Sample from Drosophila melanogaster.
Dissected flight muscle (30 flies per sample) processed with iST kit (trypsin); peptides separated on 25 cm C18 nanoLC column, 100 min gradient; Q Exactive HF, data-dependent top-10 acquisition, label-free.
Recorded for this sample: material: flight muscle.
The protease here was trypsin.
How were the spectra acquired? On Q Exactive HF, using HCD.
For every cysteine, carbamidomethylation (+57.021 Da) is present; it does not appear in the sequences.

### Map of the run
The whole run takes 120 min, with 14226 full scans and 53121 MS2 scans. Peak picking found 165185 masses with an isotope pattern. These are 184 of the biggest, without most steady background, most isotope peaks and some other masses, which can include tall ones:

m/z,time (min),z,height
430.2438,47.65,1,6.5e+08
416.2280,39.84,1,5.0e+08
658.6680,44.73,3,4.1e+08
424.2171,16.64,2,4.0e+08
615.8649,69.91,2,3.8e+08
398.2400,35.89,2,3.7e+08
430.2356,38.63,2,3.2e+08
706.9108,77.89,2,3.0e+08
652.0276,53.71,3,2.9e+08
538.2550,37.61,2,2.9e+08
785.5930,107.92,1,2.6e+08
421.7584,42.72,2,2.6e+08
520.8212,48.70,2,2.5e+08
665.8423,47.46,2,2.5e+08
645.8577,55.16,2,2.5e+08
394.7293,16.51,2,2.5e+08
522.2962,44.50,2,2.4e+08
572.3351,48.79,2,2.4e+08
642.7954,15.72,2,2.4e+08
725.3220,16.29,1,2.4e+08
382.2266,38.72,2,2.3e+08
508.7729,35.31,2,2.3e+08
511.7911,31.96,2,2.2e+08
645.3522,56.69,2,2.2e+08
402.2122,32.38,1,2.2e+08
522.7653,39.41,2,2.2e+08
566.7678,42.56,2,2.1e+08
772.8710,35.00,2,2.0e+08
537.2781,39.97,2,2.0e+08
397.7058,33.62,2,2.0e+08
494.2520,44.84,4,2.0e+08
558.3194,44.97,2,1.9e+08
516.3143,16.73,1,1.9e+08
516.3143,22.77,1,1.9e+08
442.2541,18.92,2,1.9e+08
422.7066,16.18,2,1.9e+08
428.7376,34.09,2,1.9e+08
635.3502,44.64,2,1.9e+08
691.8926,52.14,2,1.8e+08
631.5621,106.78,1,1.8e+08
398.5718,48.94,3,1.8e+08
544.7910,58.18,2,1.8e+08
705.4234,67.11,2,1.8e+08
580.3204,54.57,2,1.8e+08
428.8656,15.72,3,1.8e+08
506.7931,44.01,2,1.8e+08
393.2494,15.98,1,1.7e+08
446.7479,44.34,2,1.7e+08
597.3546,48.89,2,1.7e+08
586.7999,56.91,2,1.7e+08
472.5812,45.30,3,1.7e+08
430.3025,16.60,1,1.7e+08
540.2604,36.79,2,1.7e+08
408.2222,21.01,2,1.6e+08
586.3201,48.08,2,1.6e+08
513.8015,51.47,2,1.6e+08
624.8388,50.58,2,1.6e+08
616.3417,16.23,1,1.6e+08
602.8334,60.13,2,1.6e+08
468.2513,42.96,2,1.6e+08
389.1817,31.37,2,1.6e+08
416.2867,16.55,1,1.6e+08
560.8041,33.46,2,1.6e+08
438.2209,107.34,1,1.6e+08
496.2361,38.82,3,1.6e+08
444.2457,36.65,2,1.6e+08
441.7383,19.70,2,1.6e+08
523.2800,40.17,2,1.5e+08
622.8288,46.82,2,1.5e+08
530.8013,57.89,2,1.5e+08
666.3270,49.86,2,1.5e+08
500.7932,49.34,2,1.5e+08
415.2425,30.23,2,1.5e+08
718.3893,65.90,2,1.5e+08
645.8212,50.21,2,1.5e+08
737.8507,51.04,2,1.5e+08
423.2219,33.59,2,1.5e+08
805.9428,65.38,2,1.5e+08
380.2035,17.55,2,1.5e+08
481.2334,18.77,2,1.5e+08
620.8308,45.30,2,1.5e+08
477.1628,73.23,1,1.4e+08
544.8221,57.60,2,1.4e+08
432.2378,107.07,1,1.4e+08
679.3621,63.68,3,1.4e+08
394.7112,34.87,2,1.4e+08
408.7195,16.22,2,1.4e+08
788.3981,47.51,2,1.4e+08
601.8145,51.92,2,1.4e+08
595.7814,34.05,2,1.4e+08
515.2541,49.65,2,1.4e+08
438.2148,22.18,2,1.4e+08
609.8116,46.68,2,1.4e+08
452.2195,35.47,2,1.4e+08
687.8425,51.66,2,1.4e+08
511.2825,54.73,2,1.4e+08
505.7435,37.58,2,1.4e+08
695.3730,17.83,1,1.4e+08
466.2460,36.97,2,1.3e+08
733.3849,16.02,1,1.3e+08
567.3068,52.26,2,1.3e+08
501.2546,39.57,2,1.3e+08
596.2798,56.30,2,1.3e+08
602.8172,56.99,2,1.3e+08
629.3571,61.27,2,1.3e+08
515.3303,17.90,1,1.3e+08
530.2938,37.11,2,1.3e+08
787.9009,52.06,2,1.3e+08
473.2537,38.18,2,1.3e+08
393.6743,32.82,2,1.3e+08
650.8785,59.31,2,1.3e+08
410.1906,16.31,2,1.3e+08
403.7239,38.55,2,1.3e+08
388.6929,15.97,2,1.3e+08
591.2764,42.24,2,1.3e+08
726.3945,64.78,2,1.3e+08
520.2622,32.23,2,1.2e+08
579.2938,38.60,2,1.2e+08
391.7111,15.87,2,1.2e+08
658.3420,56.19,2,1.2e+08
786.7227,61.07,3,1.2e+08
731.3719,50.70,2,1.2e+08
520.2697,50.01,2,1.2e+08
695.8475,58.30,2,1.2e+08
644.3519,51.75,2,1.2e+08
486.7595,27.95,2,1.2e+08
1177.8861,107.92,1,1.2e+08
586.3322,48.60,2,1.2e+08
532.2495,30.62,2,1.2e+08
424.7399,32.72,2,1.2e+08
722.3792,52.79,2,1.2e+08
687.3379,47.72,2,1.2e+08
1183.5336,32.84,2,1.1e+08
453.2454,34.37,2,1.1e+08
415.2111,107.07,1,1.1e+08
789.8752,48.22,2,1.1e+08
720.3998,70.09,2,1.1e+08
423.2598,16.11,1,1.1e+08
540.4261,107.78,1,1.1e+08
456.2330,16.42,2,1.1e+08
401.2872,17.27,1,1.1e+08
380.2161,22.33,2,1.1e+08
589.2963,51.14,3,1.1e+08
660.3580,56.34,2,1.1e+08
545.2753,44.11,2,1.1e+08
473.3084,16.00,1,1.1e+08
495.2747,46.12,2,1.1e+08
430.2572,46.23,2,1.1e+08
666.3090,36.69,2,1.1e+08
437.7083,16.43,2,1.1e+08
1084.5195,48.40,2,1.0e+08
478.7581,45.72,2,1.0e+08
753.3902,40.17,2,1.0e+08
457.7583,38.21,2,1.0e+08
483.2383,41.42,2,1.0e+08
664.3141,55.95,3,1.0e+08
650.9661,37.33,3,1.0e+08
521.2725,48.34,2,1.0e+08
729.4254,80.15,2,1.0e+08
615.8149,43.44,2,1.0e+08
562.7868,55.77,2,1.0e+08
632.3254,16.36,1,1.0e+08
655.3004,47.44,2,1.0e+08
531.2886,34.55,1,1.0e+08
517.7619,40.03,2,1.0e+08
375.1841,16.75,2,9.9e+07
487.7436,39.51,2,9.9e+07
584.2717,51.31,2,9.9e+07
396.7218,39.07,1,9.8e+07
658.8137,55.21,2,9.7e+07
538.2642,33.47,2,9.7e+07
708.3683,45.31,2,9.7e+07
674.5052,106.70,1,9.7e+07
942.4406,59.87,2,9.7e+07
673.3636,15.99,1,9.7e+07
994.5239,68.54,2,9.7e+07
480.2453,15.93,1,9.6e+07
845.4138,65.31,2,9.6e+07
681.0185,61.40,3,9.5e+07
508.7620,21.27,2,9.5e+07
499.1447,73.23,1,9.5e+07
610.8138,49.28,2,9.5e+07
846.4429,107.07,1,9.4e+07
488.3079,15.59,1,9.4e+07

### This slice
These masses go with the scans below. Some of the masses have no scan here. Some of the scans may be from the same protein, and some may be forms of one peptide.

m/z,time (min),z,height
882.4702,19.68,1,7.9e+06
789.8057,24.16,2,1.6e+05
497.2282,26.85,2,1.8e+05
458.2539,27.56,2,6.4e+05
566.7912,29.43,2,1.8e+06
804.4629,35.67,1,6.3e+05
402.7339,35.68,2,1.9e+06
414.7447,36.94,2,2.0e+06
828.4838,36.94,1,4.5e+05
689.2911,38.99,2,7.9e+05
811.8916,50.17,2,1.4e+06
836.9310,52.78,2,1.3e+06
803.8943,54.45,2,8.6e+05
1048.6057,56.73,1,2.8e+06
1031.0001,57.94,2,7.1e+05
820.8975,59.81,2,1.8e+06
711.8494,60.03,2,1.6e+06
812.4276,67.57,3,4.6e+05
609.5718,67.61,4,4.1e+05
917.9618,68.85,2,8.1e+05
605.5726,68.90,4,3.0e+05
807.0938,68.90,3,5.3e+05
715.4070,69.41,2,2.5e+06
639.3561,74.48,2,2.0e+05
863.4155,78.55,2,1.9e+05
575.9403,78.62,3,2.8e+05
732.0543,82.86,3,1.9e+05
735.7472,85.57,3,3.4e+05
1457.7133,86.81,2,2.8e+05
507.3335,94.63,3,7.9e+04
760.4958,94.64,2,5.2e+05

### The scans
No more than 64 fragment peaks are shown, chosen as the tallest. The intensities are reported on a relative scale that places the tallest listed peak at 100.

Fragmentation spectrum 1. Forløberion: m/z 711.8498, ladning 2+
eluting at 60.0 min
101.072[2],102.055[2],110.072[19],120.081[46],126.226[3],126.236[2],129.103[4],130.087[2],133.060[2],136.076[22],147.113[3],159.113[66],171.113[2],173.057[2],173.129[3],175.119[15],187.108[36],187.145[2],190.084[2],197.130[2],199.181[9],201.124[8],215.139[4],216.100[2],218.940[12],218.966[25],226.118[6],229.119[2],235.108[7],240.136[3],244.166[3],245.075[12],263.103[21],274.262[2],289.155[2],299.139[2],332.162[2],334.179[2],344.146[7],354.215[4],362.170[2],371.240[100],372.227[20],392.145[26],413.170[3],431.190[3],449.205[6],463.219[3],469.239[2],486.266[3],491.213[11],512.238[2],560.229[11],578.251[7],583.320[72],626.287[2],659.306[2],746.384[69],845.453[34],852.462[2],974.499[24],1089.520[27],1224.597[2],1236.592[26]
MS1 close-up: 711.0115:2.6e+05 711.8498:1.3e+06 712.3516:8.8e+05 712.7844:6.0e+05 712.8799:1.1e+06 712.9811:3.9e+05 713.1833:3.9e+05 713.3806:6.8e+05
Rank 1: SVFDEVYPDPVR
Posterior probability: 99%
Lower-ranked matches: nothing close
Source protein: Alanine--tRNA ligase, cytoplasmic (AlaRS, Q9VLM8)
What each peak is: 371.240 (y3) | 583.320 (y5) | 746.384 (y6) | 159.113 (a2) | 120.081 (Imm-F) | 187.108 (b2) | 845.453 (y7) | 1089.520 (y9) | 392.145 (int FDE) | 1236.592 (y10) | 974.499 (y8) | 136.076 (Imm-Y) | 263.103 (int FD) | 175.119 (y1) | 245.075 (int DE) | 560.229 (b5-H2O) | 491.213 (int VFDE) | 201.124 (int EV-CO) | 235.108 (int FD-CO) | 578.251 (b5) | 344.146 (int DEV) | 449.205 (b4) | 354.215 (y3-NH3) | 431.190 (b4-H2O) | 486.266 (y4) | 102.055 (Imm-E) | 659.306 (b6-H2O) | 229.119 (int EV) | 469.239 (y4-NH3) | 197.130 (int PV) | 362.170 (int VFD) | 334.179 (b3)

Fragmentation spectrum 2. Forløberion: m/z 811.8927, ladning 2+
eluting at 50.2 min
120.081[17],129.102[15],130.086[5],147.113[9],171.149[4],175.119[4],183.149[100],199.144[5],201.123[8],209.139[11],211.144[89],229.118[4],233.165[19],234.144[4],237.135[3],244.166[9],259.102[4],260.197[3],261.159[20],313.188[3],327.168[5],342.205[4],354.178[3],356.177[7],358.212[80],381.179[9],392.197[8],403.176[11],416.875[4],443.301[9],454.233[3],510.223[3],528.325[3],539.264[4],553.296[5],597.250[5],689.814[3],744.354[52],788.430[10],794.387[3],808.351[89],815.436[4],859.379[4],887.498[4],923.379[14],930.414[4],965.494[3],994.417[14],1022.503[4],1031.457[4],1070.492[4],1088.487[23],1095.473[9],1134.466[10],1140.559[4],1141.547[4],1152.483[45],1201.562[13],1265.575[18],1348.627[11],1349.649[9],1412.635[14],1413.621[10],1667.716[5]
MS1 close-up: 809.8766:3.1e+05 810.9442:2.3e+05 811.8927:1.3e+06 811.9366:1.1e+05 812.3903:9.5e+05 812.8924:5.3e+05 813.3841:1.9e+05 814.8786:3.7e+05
Rank 1: PIFLGTADPNSEM[+15.9949]SK
Posterior probability: 99%
Lower-ranked matches: nothing close
Source protein: Alanine--tRNA ligase, cytoplasmic (AlaRS, Q9VLM8)
What each peak is: 183.149 (a2) | 808.351 (y7) | 211.144 (b2) | 358.212 (b3) | 744.354 (y7-CH4SO) | 1152.483 (y11) | 1088.487 (y11-CH4SO) | 261.159 (int IF) | 233.165 (int IF-CO) | 1265.575 (y12) | 120.081 (Imm-F) | 129.102 (y1-H2O) | 1412.635 (y13) | 923.379 (y8) | 994.417 (y9) | 1134.466 (y11-H2O) | 147.113 (y1) | 1095.473 (y10) | 381.179 (y3) | 597.250 (y5) | 130.086 (y1-NH3) | 1031.457 (y10-CH4SO) | 930.414 (y9-CH4SO) | 859.379 (y8-CH4SO) | 234.144 (y2) | 815.436 (b8) | 510.223 (y4)

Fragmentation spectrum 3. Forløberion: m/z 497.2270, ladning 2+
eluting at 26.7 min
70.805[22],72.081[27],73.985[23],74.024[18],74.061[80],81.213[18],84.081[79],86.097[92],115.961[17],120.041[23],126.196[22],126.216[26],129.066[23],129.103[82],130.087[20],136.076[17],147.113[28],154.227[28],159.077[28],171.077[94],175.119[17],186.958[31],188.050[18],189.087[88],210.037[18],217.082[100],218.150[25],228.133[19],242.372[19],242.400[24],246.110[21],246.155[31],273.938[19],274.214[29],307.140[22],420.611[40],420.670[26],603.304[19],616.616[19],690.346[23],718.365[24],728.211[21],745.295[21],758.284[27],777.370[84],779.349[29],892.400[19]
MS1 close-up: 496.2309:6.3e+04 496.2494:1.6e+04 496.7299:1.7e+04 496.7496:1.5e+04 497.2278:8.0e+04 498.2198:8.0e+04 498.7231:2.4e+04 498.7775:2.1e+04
Rank 1: TDSSDLEAR
Posterior probability: 99%
Lower-ranked matches: nothing close
Source protein: Serine/threonine-protein kinase mTor (mTor, Q9VK45)
What each peak is: 217.082 (b2) | 86.097 (Imm-L/I) | 189.087 (a2) | 777.370 (y7) | 74.061 (a1) | 246.155 (y2) | 690.346 (y6) | 892.400 (y8) | 603.304 (y5) | 175.119 (y1)

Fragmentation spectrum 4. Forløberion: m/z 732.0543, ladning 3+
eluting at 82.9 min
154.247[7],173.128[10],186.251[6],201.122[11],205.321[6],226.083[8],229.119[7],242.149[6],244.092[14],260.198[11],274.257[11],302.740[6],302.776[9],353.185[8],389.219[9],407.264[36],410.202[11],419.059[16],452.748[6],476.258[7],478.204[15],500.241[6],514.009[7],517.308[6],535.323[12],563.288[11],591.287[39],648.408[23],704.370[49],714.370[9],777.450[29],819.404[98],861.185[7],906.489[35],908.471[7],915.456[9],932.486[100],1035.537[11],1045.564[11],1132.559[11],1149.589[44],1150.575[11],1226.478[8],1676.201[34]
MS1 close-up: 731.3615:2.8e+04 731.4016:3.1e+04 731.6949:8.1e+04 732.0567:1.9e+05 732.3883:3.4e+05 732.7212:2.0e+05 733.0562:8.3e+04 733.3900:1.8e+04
Rank 1: DPQHIIDIINEEELQFLK
Posterior probability: 98%
Lower-ranked matches: nothing close
Source protein: Alanine--tRNA ligase, cytoplasmic (AlaRS, Q9VLM8)
What each peak is: 932.486 (b8) | 819.404 (b7) | 704.370 (b6) | 1149.589 (y9) | 591.287 (b5) | 407.264 (y3) | 906.489 (y7) | 777.450 (y6) | 648.408 (y5) | 478.204 (b4) | 244.092 (int NE) | 535.323 (y4) | 410.202 (b7^2+) | 1045.564 (b9) | 1035.537 (y8) | 260.198 (y2) | 1132.559 (y9-NH3) | 201.122 (int ID-CO) | 915.456 (b8-NH3) | 389.219 (int LQF) | 226.083 (int NE-H2O) | 229.119 (int ID) | 476.258 (int PQHI) | 242.149 (int LQ)

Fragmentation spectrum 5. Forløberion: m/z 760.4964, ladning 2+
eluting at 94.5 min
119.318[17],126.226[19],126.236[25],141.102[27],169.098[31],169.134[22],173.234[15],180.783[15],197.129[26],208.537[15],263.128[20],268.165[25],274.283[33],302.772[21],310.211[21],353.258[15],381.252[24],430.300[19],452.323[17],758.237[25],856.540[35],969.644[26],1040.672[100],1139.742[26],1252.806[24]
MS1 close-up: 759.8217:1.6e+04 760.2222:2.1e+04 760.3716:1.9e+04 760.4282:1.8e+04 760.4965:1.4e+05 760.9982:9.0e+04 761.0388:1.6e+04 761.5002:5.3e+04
Rank 1: APVLVALALIELGLK
Posterior probability: 99%
Lower-ranked matches: nothing close
Source protein: PRL-1 phosphatase (PRL-1, O61722)
What each peak is: 1040.672 (y10) | 856.540 (y8) | 169.098 (b2) | 141.102 (a2) | 197.129 (int PV) | 969.644 (y9) | 1139.742 (y11) | 268.165 (b3) | 1252.806 (y12) | 381.252 (b4) | 169.134 (int PV-CO) | 310.211 (int PVL) | 430.300 (y4) | 353.258 (a4)

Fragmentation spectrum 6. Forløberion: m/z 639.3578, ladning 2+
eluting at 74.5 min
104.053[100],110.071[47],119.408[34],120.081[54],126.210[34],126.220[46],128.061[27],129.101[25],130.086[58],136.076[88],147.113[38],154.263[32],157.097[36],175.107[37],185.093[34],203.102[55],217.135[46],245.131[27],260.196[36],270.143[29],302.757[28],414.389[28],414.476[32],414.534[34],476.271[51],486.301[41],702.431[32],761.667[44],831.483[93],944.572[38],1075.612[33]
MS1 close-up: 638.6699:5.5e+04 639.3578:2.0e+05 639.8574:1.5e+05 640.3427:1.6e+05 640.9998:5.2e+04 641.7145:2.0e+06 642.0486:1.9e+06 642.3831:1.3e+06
Rank 1: TTMIELITDLK
Posterior probability: 99%
Lower-ranked matches: nothing close
Source protein: Serine/threonine-protein kinase mTor (mTor, Q9VK45)
What each peak is: 104.053 (Imm-M) | 831.483 (y7) | 130.086 (y1-NH3) | 203.102 (b2) | 476.271 (y4) | 217.135 (int MI-CO) | 147.113 (y1) | 944.572 (y8) | 175.107 (a2) | 260.196 (y2) | 185.093 (b2-H2O) | 1075.612 (y9) | 702.431 (y6) | 245.131 (int MI) | 129.101 (y1-H2O)

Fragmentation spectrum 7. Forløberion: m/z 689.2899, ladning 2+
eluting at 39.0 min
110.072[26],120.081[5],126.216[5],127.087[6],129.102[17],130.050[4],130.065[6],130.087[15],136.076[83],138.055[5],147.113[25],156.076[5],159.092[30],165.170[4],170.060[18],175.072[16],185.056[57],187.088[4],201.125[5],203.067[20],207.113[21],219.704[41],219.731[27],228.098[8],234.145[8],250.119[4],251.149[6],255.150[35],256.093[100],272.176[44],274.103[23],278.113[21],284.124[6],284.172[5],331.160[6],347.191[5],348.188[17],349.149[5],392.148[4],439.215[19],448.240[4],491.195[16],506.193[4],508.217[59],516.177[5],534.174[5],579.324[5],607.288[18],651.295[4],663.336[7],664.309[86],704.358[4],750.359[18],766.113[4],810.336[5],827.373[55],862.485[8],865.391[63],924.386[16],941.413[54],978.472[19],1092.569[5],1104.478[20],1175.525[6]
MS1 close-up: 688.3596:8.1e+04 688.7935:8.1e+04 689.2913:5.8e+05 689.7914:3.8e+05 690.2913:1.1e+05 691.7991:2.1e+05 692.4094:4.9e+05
Rank 1: DSAYNYGVCNSK
Posterior probability: 99%
Lower-ranked matches: nothing close
Source protein: Alanine--tRNA ligase, cytoplasmic (AlaRS, Q9VLM8)
What each peak is: 256.093 (b3-H2O) | 664.309 (y6) | 136.076 (Imm-Y) | 508.217 (y4) | 185.056 (b2-H2O) | 827.373 (y7) | 941.413 (y8) | 147.113 (y1) | 274.103 (b3) | 278.113 (int YN) | 203.067 (b2) | 1104.478 (y9) | 607.288 (y5) | 348.188 (y3) | 129.102 (y1-H2O) | 175.072 (a2) | 924.386 (y8-NH3) | 491.195 (y4-NH3) | 130.087 (y1-NH3) | 234.145 (y2) | 331.160 (y3-NH3) | 1175.525 (y10) | 349.149 (int AYN) | 250.119 (int YN-CO)

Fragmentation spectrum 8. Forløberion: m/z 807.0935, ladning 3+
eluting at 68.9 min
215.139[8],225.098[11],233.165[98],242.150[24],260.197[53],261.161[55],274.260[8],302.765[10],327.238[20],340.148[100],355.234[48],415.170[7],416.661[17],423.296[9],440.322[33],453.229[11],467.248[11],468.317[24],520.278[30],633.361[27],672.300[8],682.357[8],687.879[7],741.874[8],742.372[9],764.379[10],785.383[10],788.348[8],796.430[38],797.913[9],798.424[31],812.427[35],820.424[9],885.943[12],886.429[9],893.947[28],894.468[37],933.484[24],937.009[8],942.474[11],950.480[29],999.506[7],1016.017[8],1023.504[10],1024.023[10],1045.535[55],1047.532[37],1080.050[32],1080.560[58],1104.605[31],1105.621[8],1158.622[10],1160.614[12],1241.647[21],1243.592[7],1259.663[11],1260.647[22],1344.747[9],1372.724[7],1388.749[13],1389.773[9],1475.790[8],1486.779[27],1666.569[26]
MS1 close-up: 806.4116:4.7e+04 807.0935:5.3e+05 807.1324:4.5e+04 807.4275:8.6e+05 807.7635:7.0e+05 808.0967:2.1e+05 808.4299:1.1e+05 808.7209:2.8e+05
Rank 1: FLITDRPSDITINHYIMELK
Posterior probability: 99%
Lower-ranked matches: nothing close
Source protein: PRL-1 phosphatase (PRL-1, O61722)
What each peak is: 233.165 (a2) | 1080.560 (b18^2+) | 261.161 (b2) | 1045.535 (b9) | 260.197 (y2) | 796.430 (y6) | 1047.532 (y8) | 812.427 (b14^2+) | 1080.050 (y18^2+) | 520.278 (y4) | 893.947 (b15^2+) | 633.361 (y5) | 1486.779 (b13) | 933.484 (y7) | 1241.647 (b11-H2O) | 1160.614 (y9) | 467.248 (y7^2+) | 1259.663 (b11) | 1158.622 (b10) | 1023.504 (y17^2+) | 1344.747 (a12) | 1016.017 (b17^2+) | 215.139 (int IT) | 687.879 (y11^2+) | 415.170 (int NHY) | 1372.724 (b12)

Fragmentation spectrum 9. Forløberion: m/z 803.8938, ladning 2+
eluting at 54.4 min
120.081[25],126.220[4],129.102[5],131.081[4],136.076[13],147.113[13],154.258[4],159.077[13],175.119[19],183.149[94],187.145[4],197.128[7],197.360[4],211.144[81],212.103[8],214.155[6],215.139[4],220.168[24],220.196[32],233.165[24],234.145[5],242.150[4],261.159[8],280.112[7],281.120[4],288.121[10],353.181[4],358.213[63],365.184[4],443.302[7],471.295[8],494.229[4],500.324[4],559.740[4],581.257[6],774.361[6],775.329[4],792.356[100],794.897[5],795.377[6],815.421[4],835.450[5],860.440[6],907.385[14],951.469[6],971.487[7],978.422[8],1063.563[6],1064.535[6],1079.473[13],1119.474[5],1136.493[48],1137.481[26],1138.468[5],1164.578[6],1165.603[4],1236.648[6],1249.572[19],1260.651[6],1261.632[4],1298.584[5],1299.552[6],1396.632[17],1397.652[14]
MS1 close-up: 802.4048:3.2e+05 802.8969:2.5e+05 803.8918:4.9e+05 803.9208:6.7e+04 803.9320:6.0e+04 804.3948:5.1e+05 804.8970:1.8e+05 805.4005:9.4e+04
Compared with scan 2, this peptide measures about 16.00 Da lighter. Recurring here: scan 2's b2, b3, b8, y1 and y2. Shifted by that mass: that scan's y3 to 365.184, y4 to 494.229, y5 to 581.257, y7 to 792.356, y8 to 907.385.
Rank 1: PIFLGTADPNSEMSK
Posterior probability: 99%
Lower-ranked matches: nothing close
Source protein: Alanine--tRNA ligase, cytoplasmic (AlaRS, Q9VLM8)
What each peak is: 792.356 (y7) | 183.149 (a2) | 211.144 (b2) | 358.213 (b3) | 1136.493 (y11) | 120.081 (Imm-F) | 233.165 (int IF-CO) | 1249.572 (y12) | 1396.632 (y13) | 907.385 (y8) | 159.077 (int GT) | 147.113 (y1) | 1079.473 (y10) | 288.121 (int TAD) | 261.159 (int IF) | 212.103 (int PN) | 471.295 (b4) | 978.422 (y9) | 443.302 (a4) | 581.257 (y5) | 795.377 (precursor-NH3^2+) | 129.102 (y1-H2O) | 234.145 (y2) | 794.897 (precursor-H2O^2+) | 1119.474 (y11-NH3) | 815.421 (b8) | 559.740 (y11-H2O^2+) | 494.229 (y4) | 131.081 (int GT-CO) | 775.329 (y7-NH3) | 365.184 (y3)

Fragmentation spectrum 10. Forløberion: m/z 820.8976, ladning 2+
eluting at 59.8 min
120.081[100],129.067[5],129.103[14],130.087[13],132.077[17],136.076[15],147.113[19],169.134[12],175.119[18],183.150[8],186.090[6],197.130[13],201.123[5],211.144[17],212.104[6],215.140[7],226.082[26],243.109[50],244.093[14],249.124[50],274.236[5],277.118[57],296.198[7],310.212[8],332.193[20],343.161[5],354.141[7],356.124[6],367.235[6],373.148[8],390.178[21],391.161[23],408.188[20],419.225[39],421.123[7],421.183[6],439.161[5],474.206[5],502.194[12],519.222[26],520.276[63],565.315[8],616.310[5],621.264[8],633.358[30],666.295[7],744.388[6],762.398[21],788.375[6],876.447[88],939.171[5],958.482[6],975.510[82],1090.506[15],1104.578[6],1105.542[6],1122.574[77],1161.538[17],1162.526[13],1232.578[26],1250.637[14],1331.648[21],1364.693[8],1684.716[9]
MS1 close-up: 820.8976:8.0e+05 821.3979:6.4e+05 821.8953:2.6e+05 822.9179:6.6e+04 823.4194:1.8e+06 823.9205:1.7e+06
Rank 1: FENQFVNEITSGQK
Posterior probability: 99%
Lower-ranked matches: nothing close
Source protein: Alanine--tRNA ligase, cytoplasmic (AlaRS, Q9VLM8)
What each peak is: 120.081 (Imm-F) | 876.447 (y8) | 975.510 (y9) | 1122.574 (y10) | 520.276 (y5) | 277.118 (b2) | 243.109 (int NQ) | 249.124 (a2) | 419.225 (y4) | 633.358 (y6) | 519.222 (b4) | 226.082 (int EN-H2O) | 391.161 (b3) | 762.398 (y7) | 390.178 (int NQF) | 332.193 (y3) | 147.113 (y1) | 1250.637 (y11) | 244.093 (int EN) | 129.103 (y1-H2O) | 130.087 (y1-NH3) | 197.130 (int IT-H2O) | 502.194 (b4-NH3) | 1364.693 (y12) | 373.148 (b3-H2O) | 666.295 (b5) | 215.140 (int IT) | 958.482 (y9-NH3) | 1105.542 (y10-NH3) | 744.388 (y7-H2O) | 1104.578 (y10-H2O) | 343.161 (int VNE)
Probably mixed in: LPVVAATIYCNTYR (2+, m/z 820.93): 175.119 (y1) | 211.144 (b2) | 310.212 (b3) | 1090.506 (y8) | 1161.538 (y9) | 1232.578 (y10) | 1331.648 (y11)

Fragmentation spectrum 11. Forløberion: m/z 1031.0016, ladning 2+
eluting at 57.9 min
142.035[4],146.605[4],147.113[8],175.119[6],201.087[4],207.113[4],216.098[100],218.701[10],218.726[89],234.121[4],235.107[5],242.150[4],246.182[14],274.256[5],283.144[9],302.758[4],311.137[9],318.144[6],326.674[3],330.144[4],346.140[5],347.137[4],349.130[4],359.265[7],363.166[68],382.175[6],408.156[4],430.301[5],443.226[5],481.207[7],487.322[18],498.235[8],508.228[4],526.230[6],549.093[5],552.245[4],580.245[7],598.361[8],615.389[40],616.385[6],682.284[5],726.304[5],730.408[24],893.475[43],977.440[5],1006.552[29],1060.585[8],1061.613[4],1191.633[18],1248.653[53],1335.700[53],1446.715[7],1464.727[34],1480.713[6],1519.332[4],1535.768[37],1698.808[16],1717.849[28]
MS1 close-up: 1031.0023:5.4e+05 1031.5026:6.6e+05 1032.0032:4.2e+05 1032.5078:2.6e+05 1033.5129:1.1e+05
Rank 1: TNFYAESGGQIYDQGALVK
Posterior probability: 99%
Lower-ranked matches: nothing close
Source protein: Alanine--tRNA ligase, cytoplasmic (AlaRS, Q9VLM8)
What each peak is: 216.098 (b2) | 363.166 (b3) | 1335.700 (y13) | 1248.653 (y12) | 893.475 (y8) | 615.389 (y6) | 1535.768 (y15) | 1464.727 (y14) | 1006.552 (y9) | 730.408 (y7) | 1191.633 (y11) | 487.322 (y5) | 1698.808 (y16) | 246.182 (y2) | 311.137 (int FY) | 283.144 (int FY-CO) | 498.235 (a4) | 147.113 (y1) | 598.361 (y6-NH3) | 1446.715 (y14-H2O) | 359.265 (y3) | 580.245 (b5-NH3) | 382.175 (int FYA) | 526.230 (b4) | 430.301 (y4) | 726.304 (b6) | 235.107 (int YA) | 346.140 (b3-NH3) | 201.087 (int AE) | 207.113 (int YA-CO) | 242.150 (int QI)

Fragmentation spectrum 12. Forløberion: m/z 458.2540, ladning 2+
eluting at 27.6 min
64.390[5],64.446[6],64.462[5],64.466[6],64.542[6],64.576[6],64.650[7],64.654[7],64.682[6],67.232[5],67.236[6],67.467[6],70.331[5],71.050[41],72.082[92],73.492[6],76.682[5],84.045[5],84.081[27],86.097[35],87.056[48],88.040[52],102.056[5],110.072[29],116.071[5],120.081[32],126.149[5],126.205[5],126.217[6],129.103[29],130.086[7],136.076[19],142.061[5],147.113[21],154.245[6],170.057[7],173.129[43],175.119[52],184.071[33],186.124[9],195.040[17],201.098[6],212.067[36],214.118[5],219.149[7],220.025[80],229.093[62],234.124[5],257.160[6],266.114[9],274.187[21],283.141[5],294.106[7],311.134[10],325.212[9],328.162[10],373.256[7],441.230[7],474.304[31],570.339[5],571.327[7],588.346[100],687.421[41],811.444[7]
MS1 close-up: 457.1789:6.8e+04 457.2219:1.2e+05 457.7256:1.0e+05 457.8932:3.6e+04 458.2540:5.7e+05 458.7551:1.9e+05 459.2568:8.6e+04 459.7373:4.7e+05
Rank 1: NNVNTVVR
Posterior probability: 99%
Lower-ranked matches: nothing close
Source protein: PRL-1 phosphatase (PRL-1, O61722)
What each peak is: 588.346 (y5) | 72.082 (Imm-V) | 229.093 (b2) | 175.119 (y1) | 87.056 (a1) | 687.421 (y6) | 212.067 (b2-NH3) | 474.304 (y4) | 274.187 (y2) | 328.162 (b3) | 311.134 (b3-NH3) | 186.124 (int NV-CO) | 373.256 (y3) | 201.098 (a2) | 257.160 (y2-NH3) | 570.339 (y5-H2O) | 214.118 (int NV)

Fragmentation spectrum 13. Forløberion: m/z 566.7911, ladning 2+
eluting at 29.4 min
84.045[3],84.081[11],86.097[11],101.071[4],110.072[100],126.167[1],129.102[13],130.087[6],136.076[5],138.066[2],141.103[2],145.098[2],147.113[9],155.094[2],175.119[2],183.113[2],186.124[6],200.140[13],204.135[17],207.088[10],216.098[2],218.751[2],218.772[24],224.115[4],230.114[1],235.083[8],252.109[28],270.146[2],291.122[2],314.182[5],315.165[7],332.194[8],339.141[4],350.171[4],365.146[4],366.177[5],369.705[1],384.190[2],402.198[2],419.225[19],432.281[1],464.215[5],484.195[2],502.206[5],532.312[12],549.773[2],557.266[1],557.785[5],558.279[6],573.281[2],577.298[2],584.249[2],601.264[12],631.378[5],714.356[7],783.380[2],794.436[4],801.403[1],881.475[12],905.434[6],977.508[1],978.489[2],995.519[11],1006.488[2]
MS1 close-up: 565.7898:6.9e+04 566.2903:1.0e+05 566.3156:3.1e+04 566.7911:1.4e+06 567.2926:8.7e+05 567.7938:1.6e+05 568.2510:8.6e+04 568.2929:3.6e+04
Rank 1: HNSYVLSQGK
Posterior probability: 99%
Lower-ranked matches: nothing close
Source protein: Alanine--tRNA ligase, cytoplasmic (AlaRS, Q9VLM8)
What each peak is: 110.072 (Imm-H) | 252.109 (b2) | 419.225 (y4) | 204.135 (y2) | 129.102 (y1-H2O) | 881.475 (y8) | 532.312 (y5) | 86.097 (Imm-L/I) | 995.519 (y9) | 84.081 (Imm-K-NH3) | 147.113 (y1) | 235.083 (b2-NH3) | 332.194 (y3) | 714.356 (b6) | 315.165 (y3-NH3) | 130.087 (y1-NH3) | 558.279 (precursor-NH3^2+) | 186.124 (y2-H2O) | 631.378 (y6) | 557.785 (precursor-H2O^2+) | 136.076 (Imm-Y) | 464.215 (int NSYV) | 502.206 (b4) | 314.182 (y3-H2O) | 794.436 (y7) | 350.171 (int SYV) | 101.071 (Imm-Q) | 365.146 (int NSY) | 339.141 (b3) | 224.115 (a2) | 84.045 (Imm-Q-NH3) | 484.195 (b4-H2O) | 978.489 (y9-NH3) | 584.249 (b5-NH3) | 402.198 (y4-NH3) | 783.380 (b7-H2O) | 216.098 (int SQ) | 977.508 (y9-H2O) | 801.403 (b7)

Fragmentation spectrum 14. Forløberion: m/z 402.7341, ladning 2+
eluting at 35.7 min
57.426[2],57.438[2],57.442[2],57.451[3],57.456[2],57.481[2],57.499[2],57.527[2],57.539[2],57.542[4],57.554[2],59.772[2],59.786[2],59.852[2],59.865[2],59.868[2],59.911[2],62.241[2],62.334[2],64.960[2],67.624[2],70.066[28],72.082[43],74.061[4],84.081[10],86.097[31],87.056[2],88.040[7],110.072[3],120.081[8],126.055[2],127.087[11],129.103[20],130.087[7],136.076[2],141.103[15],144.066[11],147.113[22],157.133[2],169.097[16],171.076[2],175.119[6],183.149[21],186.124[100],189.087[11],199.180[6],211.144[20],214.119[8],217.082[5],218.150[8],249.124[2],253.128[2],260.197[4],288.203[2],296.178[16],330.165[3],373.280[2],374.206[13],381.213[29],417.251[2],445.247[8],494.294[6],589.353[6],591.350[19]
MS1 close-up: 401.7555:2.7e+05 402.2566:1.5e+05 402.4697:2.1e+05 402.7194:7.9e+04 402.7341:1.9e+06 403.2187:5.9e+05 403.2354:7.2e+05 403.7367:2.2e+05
Rank 1: NVPIYAK
Posterior probability: 98%
Lower-ranked matches: nothing close
Source protein: Alanine--tRNA ligase, cytoplasmic (AlaRS, Q9VLM8)
What each peak is: 186.124 (a2) | 72.082 (Imm-V) | 86.097 (Imm-L/I) | 381.213 (y3) | 70.066 (Imm-P) | 147.113 (y1) | 183.149 (int PI-CO) | 211.144 (int PI) | 129.103 (y1-H2O) | 591.350 (y5) | 296.178 (y5^2+) | 374.206 (int PIY) | 84.081 (Imm-K-NH3) | 218.150 (y2) | 445.247 (int PIYA) | 214.119 (b2) | 130.087 (y1-NH3) | 494.294 (y4) | 136.076 (Imm-Y) | 87.056 (a1)

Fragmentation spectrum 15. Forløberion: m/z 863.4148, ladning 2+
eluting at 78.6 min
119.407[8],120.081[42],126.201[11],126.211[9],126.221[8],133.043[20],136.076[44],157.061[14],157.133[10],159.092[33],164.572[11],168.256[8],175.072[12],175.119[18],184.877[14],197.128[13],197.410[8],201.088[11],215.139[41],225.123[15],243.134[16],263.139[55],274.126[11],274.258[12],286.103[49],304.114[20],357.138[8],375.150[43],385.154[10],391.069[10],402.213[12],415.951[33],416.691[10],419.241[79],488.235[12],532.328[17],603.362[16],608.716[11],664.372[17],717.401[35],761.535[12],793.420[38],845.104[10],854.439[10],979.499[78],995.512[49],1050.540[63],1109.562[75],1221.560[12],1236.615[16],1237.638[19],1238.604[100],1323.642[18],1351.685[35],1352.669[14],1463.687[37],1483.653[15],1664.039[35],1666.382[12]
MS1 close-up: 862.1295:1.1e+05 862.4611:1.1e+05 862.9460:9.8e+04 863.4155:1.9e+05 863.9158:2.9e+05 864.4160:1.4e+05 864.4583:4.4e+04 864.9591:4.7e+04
Rank 1: EICSWAWEFLTQR
Posterior probability: 90%
Lower-ranked matches: nothing close
Source protein: Alanine--tRNA ligase, cytoplasmic (AlaRS, Q9VLM8)
What each peak is: 979.499 (y7) | 1050.540 (y8) | 120.081 (Imm-F) | 215.139 (a2) | 793.420 (y6) | 159.092 (Imm-W) | 133.043 (Imm-C(cam)) | 1323.642 (y10) | 175.119 (y1) | 664.372 (y5) | 243.134 (b2) | 1236.615 (y9) | 225.123 (b2-H2O) | 385.154 (b3-H2O)

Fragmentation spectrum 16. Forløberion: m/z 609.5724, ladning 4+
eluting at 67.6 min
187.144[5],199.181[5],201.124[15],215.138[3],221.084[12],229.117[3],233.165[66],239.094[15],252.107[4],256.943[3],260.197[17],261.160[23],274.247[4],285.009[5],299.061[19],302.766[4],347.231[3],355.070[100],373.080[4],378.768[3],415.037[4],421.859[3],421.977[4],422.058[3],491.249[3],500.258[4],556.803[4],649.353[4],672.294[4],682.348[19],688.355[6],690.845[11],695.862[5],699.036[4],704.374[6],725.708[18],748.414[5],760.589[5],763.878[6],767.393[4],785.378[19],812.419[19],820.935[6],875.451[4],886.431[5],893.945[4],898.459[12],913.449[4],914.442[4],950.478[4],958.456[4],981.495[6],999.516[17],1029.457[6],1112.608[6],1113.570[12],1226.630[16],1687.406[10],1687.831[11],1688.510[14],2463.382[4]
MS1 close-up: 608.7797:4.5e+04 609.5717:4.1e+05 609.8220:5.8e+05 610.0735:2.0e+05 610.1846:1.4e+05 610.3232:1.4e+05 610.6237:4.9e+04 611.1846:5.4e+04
Compared with scan 8, the neutral mass is about 16.00 Da heavier. Recurring here: that scan's b2, b15^2+ and y2. Shifted by that mass: that scan's y5 to 649.353, y6 to 812.419.
Rank 1: FLITDRPSDITINHYIM[+15.9949]ELK
Posterior probability: 90%
Lower-ranked matches: nothing close
Source protein: PRL-1 phosphatase (PRL-1, O61722)
What each peak is: 233.165 (a2) | 261.160 (b2) | 812.419 (y6) | 725.708 (y18^3+) | 999.516 (y8-CH4SO) | 260.197 (y2) | 1112.608 (y9-CH4SO) | 695.862 (y11^2+) | 893.945 (b15^2+) | 649.353 (y5)

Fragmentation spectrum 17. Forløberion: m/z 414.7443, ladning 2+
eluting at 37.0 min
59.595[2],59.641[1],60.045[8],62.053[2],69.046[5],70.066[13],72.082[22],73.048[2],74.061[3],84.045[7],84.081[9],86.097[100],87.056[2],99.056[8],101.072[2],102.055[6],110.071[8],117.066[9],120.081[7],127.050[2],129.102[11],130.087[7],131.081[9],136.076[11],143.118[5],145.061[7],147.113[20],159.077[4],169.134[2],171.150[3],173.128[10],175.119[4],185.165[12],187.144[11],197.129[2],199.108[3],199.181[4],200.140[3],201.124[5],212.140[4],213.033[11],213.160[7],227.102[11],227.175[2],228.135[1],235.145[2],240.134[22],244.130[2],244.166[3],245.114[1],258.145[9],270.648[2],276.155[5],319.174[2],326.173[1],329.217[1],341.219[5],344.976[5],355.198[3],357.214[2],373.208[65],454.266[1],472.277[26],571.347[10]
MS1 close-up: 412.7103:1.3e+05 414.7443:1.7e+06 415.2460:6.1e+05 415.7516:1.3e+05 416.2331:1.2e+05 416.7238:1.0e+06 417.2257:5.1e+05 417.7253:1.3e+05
Rank 1: GSLVVPEK
Posterior probability: 99%
Lower-ranked matches: nothing close
Source protein: Alanine--tRNA ligase, cytoplasmic (AlaRS, Q9VLM8)
What each peak is: 86.097 (Imm-L/I) | 373.208 (y3) | 472.277 (y4) | 72.082 (Imm-V) | 240.134 (b3-H2O) | 147.113 (y1) | 70.066 (Imm-P) | 185.165 (int LV-CO) | 227.102 (int PE) | 129.102 (y1-H2O) | 173.128 (int SL-CO) | 571.347 (y5) | 84.081 (Imm-K-NH3) | 117.066 (a2) | 258.145 (b3) | 60.045 (Imm-S) | 145.061 (b2) | 84.045 (Imm-E-H2O) | 213.160 (int LV) | 130.087 (y1-NH3) | 102.055 (Imm-E) | 201.124 (int SL) | 276.155 (y2) | 199.108 (int PE-CO) | 355.198 (y3-H2O) | 357.214 (b4) | 197.129 (int VP) | 127.050 (b2-H2O) | 169.134 (int VP-CO) | 454.266 (y4-H2O) | 326.173 (int VPE) | 329.217 (a4)

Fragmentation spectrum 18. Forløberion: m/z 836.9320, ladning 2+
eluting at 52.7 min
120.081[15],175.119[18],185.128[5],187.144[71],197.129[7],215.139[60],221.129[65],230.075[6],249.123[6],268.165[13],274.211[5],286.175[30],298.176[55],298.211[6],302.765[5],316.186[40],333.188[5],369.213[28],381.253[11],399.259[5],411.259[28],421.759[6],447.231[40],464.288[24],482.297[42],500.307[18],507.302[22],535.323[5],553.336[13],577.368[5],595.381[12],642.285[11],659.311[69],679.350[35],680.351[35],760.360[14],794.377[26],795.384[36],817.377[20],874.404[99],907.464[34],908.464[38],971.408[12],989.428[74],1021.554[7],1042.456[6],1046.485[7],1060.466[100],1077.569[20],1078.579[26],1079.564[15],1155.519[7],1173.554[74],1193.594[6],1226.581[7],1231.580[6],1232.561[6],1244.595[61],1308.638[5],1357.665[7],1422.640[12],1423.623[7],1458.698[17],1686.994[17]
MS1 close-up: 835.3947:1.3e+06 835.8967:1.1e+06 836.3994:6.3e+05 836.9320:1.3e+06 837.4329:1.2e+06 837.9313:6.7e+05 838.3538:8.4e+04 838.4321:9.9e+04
Rank 1: TITIALADGGTPDNTGR
Posterior probability: 99%
Lower-ranked matches: nothing close
Source protein: Alanine--tRNA ligase, cytoplasmic (AlaRS, Q9VLM8)
What each peak is: 1060.466 (y11) | 874.404 (y9) | 1173.554 (y12) | 989.428 (y10) | 187.144 (a2) | 659.311 (y6) | 1244.595 (y13) | 215.139 (b2) | 298.176 (b3-H2O) | 482.297 (b5-H2O) | 447.231 (y4) | 316.186 (b3) | 286.175 (int TIA) | 411.259 (b4-H2O) | 817.377 (y8) | 500.307 (b5) | 175.119 (y1) | 760.360 (y7) | 268.165 (int TIA-H2O) | 595.381 (b6-H2O) | 642.285 (y6-NH3) | 197.129 (b2-H2O) | 1357.665 (y14) | 1226.581 (y13-H2O) | 1042.456 (y11-H2O) | 298.211 (int IAL) | 230.075 (int DN) | 333.188 (y3) | 399.259 (int ITIA) | 185.128 (int IA)

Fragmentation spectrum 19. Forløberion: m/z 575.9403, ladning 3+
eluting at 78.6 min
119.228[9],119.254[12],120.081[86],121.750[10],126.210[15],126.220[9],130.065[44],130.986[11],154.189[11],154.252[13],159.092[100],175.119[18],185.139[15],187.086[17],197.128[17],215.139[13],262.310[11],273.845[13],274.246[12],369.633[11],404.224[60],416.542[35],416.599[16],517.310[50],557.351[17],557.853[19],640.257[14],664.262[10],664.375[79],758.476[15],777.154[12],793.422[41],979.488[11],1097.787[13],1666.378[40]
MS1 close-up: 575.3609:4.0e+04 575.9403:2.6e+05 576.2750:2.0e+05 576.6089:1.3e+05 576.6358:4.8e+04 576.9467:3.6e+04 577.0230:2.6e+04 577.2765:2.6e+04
Same neutral mass as scan 15, in a different charge state and at about the same time. The peaks in common include that scan's y1, y5, y6 and y7.
Rank 1: EICSWAWEFLTQR
Posterior probability: 99%
Lower-ranked matches: nothing close
Source protein: Alanine--tRNA ligase, cytoplasmic (AlaRS, Q9VLM8)
What each peak is: 159.092 (Imm-W) | 120.081 (Imm-F) | 664.375 (y5) | 404.224 (y3) | 517.310 (y4) | 793.422 (y6) | 175.119 (y1) | 215.139 (a2) | 979.488 (y7)

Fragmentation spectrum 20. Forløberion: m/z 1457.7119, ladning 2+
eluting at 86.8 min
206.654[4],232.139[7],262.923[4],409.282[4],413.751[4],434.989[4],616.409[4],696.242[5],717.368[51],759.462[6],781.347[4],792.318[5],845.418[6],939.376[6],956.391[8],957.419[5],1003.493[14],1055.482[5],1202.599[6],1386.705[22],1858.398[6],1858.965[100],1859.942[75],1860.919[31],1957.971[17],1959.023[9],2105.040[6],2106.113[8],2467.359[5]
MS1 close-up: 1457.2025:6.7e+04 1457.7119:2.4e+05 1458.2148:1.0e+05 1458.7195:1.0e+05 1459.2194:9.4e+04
Rank 1: SNYDTDLFVPLFDAIQAGTGAPPYQGR with an M+1 precursor
Posterior probability: 90%
Lower-ranked matches: nothing close
Source protein: Alanine--tRNA ligase, cytoplasmic (AlaRS, Q9VLM8)
What each peak is: 1858.965 (y18) | 717.368 (y6) | 1386.705 (y14) | 1957.971 (y19) | 1003.493 (y10) | 956.391 (b8) | 232.139 (y2) | 2105.040 (y20) | 845.418 (y8) | 1202.599 (y12) | 939.376 (b8-NH3) | 696.242 (b6) | 1055.482 (b9) | 792.318 (b7-NH3)

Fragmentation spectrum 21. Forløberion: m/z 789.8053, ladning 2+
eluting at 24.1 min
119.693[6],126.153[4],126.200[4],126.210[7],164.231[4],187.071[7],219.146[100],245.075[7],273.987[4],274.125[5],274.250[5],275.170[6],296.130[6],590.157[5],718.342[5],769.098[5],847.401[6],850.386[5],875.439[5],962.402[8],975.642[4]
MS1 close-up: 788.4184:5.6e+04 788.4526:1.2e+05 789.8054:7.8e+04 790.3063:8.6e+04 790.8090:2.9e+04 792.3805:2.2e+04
Rank 1: GEDEDADEENAEQK
Posterior probability: 90%
Lower-ranked matches: nothing close
Source protein: Sh3beta, isoform E (Sh3beta, M9MRQ6)
What each peak is: 962.402 (y8) | 187.071 (b2) | 275.170 (y2) | 718.342 (y6)

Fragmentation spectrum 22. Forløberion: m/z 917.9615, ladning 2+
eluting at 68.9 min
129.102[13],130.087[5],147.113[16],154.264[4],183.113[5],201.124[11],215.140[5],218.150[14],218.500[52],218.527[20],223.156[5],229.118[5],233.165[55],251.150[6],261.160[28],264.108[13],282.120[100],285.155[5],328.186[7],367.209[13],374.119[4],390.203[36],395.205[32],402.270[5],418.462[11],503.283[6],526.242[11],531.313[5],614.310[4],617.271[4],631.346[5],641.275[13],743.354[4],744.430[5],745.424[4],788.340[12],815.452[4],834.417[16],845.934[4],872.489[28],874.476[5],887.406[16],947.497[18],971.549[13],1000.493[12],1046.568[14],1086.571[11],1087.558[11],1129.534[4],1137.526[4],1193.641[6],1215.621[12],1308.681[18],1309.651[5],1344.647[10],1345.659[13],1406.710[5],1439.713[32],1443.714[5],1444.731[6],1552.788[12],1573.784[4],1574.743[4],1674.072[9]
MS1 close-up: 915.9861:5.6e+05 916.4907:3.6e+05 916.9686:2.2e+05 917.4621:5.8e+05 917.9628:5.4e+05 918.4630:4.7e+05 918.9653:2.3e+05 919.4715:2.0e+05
Rank 1: SGHIMDFVISSEEAIAK with an M+1 precursor
Posterior probability: 99%
Lower-ranked matches: nothing close
Source protein: Alanine--tRNA ligase, cytoplasmic (AlaRS, Q9VLM8)
What each peak is: 282.120 (b3) | 395.205 (b4) | 1439.713 (y13) | 947.497 (y9) | 1308.681 (y12) | 834.417 (y8) | 147.113 (y1) | 887.406 (b8) | 1046.568 (y10) | 218.150 (y2) | 367.209 (a4) | 641.275 (b6) | 129.102 (y1-H2O) | 264.108 (b3-H2O) | 1552.788 (y14) | 1000.493 (b9) | 788.340 (b7) | 526.242 (b5) | 201.124 (y2-NH3) | 251.150 (int HI) | 1193.641 (y11) | 130.087 (y1-NH3) | 531.313 (y5) | 402.270 (y4) | 223.156 (int HI-CO)

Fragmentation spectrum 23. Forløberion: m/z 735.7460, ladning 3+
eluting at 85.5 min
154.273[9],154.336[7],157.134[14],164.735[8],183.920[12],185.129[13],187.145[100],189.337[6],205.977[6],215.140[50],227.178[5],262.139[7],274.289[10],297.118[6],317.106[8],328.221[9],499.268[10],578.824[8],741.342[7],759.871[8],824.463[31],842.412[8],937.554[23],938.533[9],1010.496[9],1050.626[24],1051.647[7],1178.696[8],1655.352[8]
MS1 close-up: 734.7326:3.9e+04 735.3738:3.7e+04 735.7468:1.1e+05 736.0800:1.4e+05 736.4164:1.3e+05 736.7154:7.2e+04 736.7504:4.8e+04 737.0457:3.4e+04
Rank 1: TLLAQANSDLQLIAQHLLDK
Posterior probability: 90%
Lower-ranked matches: nothing close
Source protein: Dynactin subunit 1 (DCTN1-p150, P13496)
What each peak is: 187.145 (a2) | 215.140 (b2) | 824.463 (y7) | 1050.626 (y9) | 937.554 (y8) | 157.134 (int LA-CO) | 185.129 (int LA) | 1010.496 (b10-NH3) | 328.221 (b3) | 1178.696 (y10) | 262.139 (y2) | 227.178 (int LL)

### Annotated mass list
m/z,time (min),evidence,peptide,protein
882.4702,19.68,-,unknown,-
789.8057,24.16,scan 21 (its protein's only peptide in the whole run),GEDEDADEENAEQK,Sh3beta (rests on one peptide)
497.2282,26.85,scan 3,TDSSDLEAR,mTor
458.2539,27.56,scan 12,NNVNTVVR,PRL-1
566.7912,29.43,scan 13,HNSYVLSQGK,AlaRS
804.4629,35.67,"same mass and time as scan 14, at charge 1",NVPIYAK,AlaRS
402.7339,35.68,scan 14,NVPIYAK,AlaRS
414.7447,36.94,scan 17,GSLVVPEK,AlaRS
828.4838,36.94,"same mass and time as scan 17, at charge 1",GSLVVPEK,AlaRS
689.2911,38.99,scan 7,DSAYNYGVCNSK,AlaRS
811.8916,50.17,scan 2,PIFLGTADPNSEM[+15.9949]SK,AlaRS
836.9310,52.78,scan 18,TITIALADGGTPDNTGR,AlaRS
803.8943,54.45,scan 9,PIFLGTADPNSEMSK,AlaRS
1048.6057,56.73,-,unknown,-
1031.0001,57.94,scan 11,TNFYAESGGQIYDQGALVK,AlaRS
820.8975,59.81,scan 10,FENQFVNEITSGQK,AlaRS
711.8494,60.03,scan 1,SVFDEVYPDPVR,AlaRS
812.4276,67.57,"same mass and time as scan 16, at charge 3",FLITDRPSDITINHYIM[+15.9949]ELK,PRL-1
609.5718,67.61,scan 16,FLITDRPSDITINHYIM[+15.9949]ELK,PRL-1
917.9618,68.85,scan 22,SGHIMDFVISSEEAIAK with an M+1 precursor,AlaRS
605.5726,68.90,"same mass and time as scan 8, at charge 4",FLITDRPSDITINHYIMELK,PRL-1
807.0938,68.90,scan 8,FLITDRPSDITINHYIMELK,PRL-1
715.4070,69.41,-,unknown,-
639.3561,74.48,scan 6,TTMIELITDLK,mTor
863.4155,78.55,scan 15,EICSWAWEFLTQR,AlaRS
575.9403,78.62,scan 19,EICSWAWEFLTQR,AlaRS
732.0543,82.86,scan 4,DPQHIIDIINEEELQFLK,AlaRS
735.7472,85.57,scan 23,TLLAQANSDLQLIAQHLLDK,DCTN1-p150
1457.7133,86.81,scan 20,SNYDTDLFVPLFDAIQAGTGAPPYQGR with an M+1 precursor,AlaRS
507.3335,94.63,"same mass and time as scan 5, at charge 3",APVLVALALIELGLK,PRL-1
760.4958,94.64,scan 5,APVLVALALIELGLK,PRL-1

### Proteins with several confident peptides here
- Scans 1, 2, 4, 7, 9, 10, 11, 13, 14, 15, 17, 18, 19, 20 and 22: 13 peptides of Alanine--tRNA ligase, cytoplasmic (AlaRS, Q9VLM8). These scans cover residues 50-64, 112-124, 255-281, 303-319, 366-383, 445-454, 496-507, 513-526, 534-552, 626-633, 663-669, 684-695 and 731-747 of its 966 residues.
- Scans 3 and 6: 2 peptides of Serine/threonine-protein kinase mTor (mTor, Q9VK45). These scans cover residues 708-718 and 1436-1444 of its 2470 residues.
- Scans 5, 8, 12 and 16: 3 peptides of PRL-1 phosphatase (PRL-1, O61722). These scans cover residues 24-43, 45-52 and 116-130 of its 176 residues.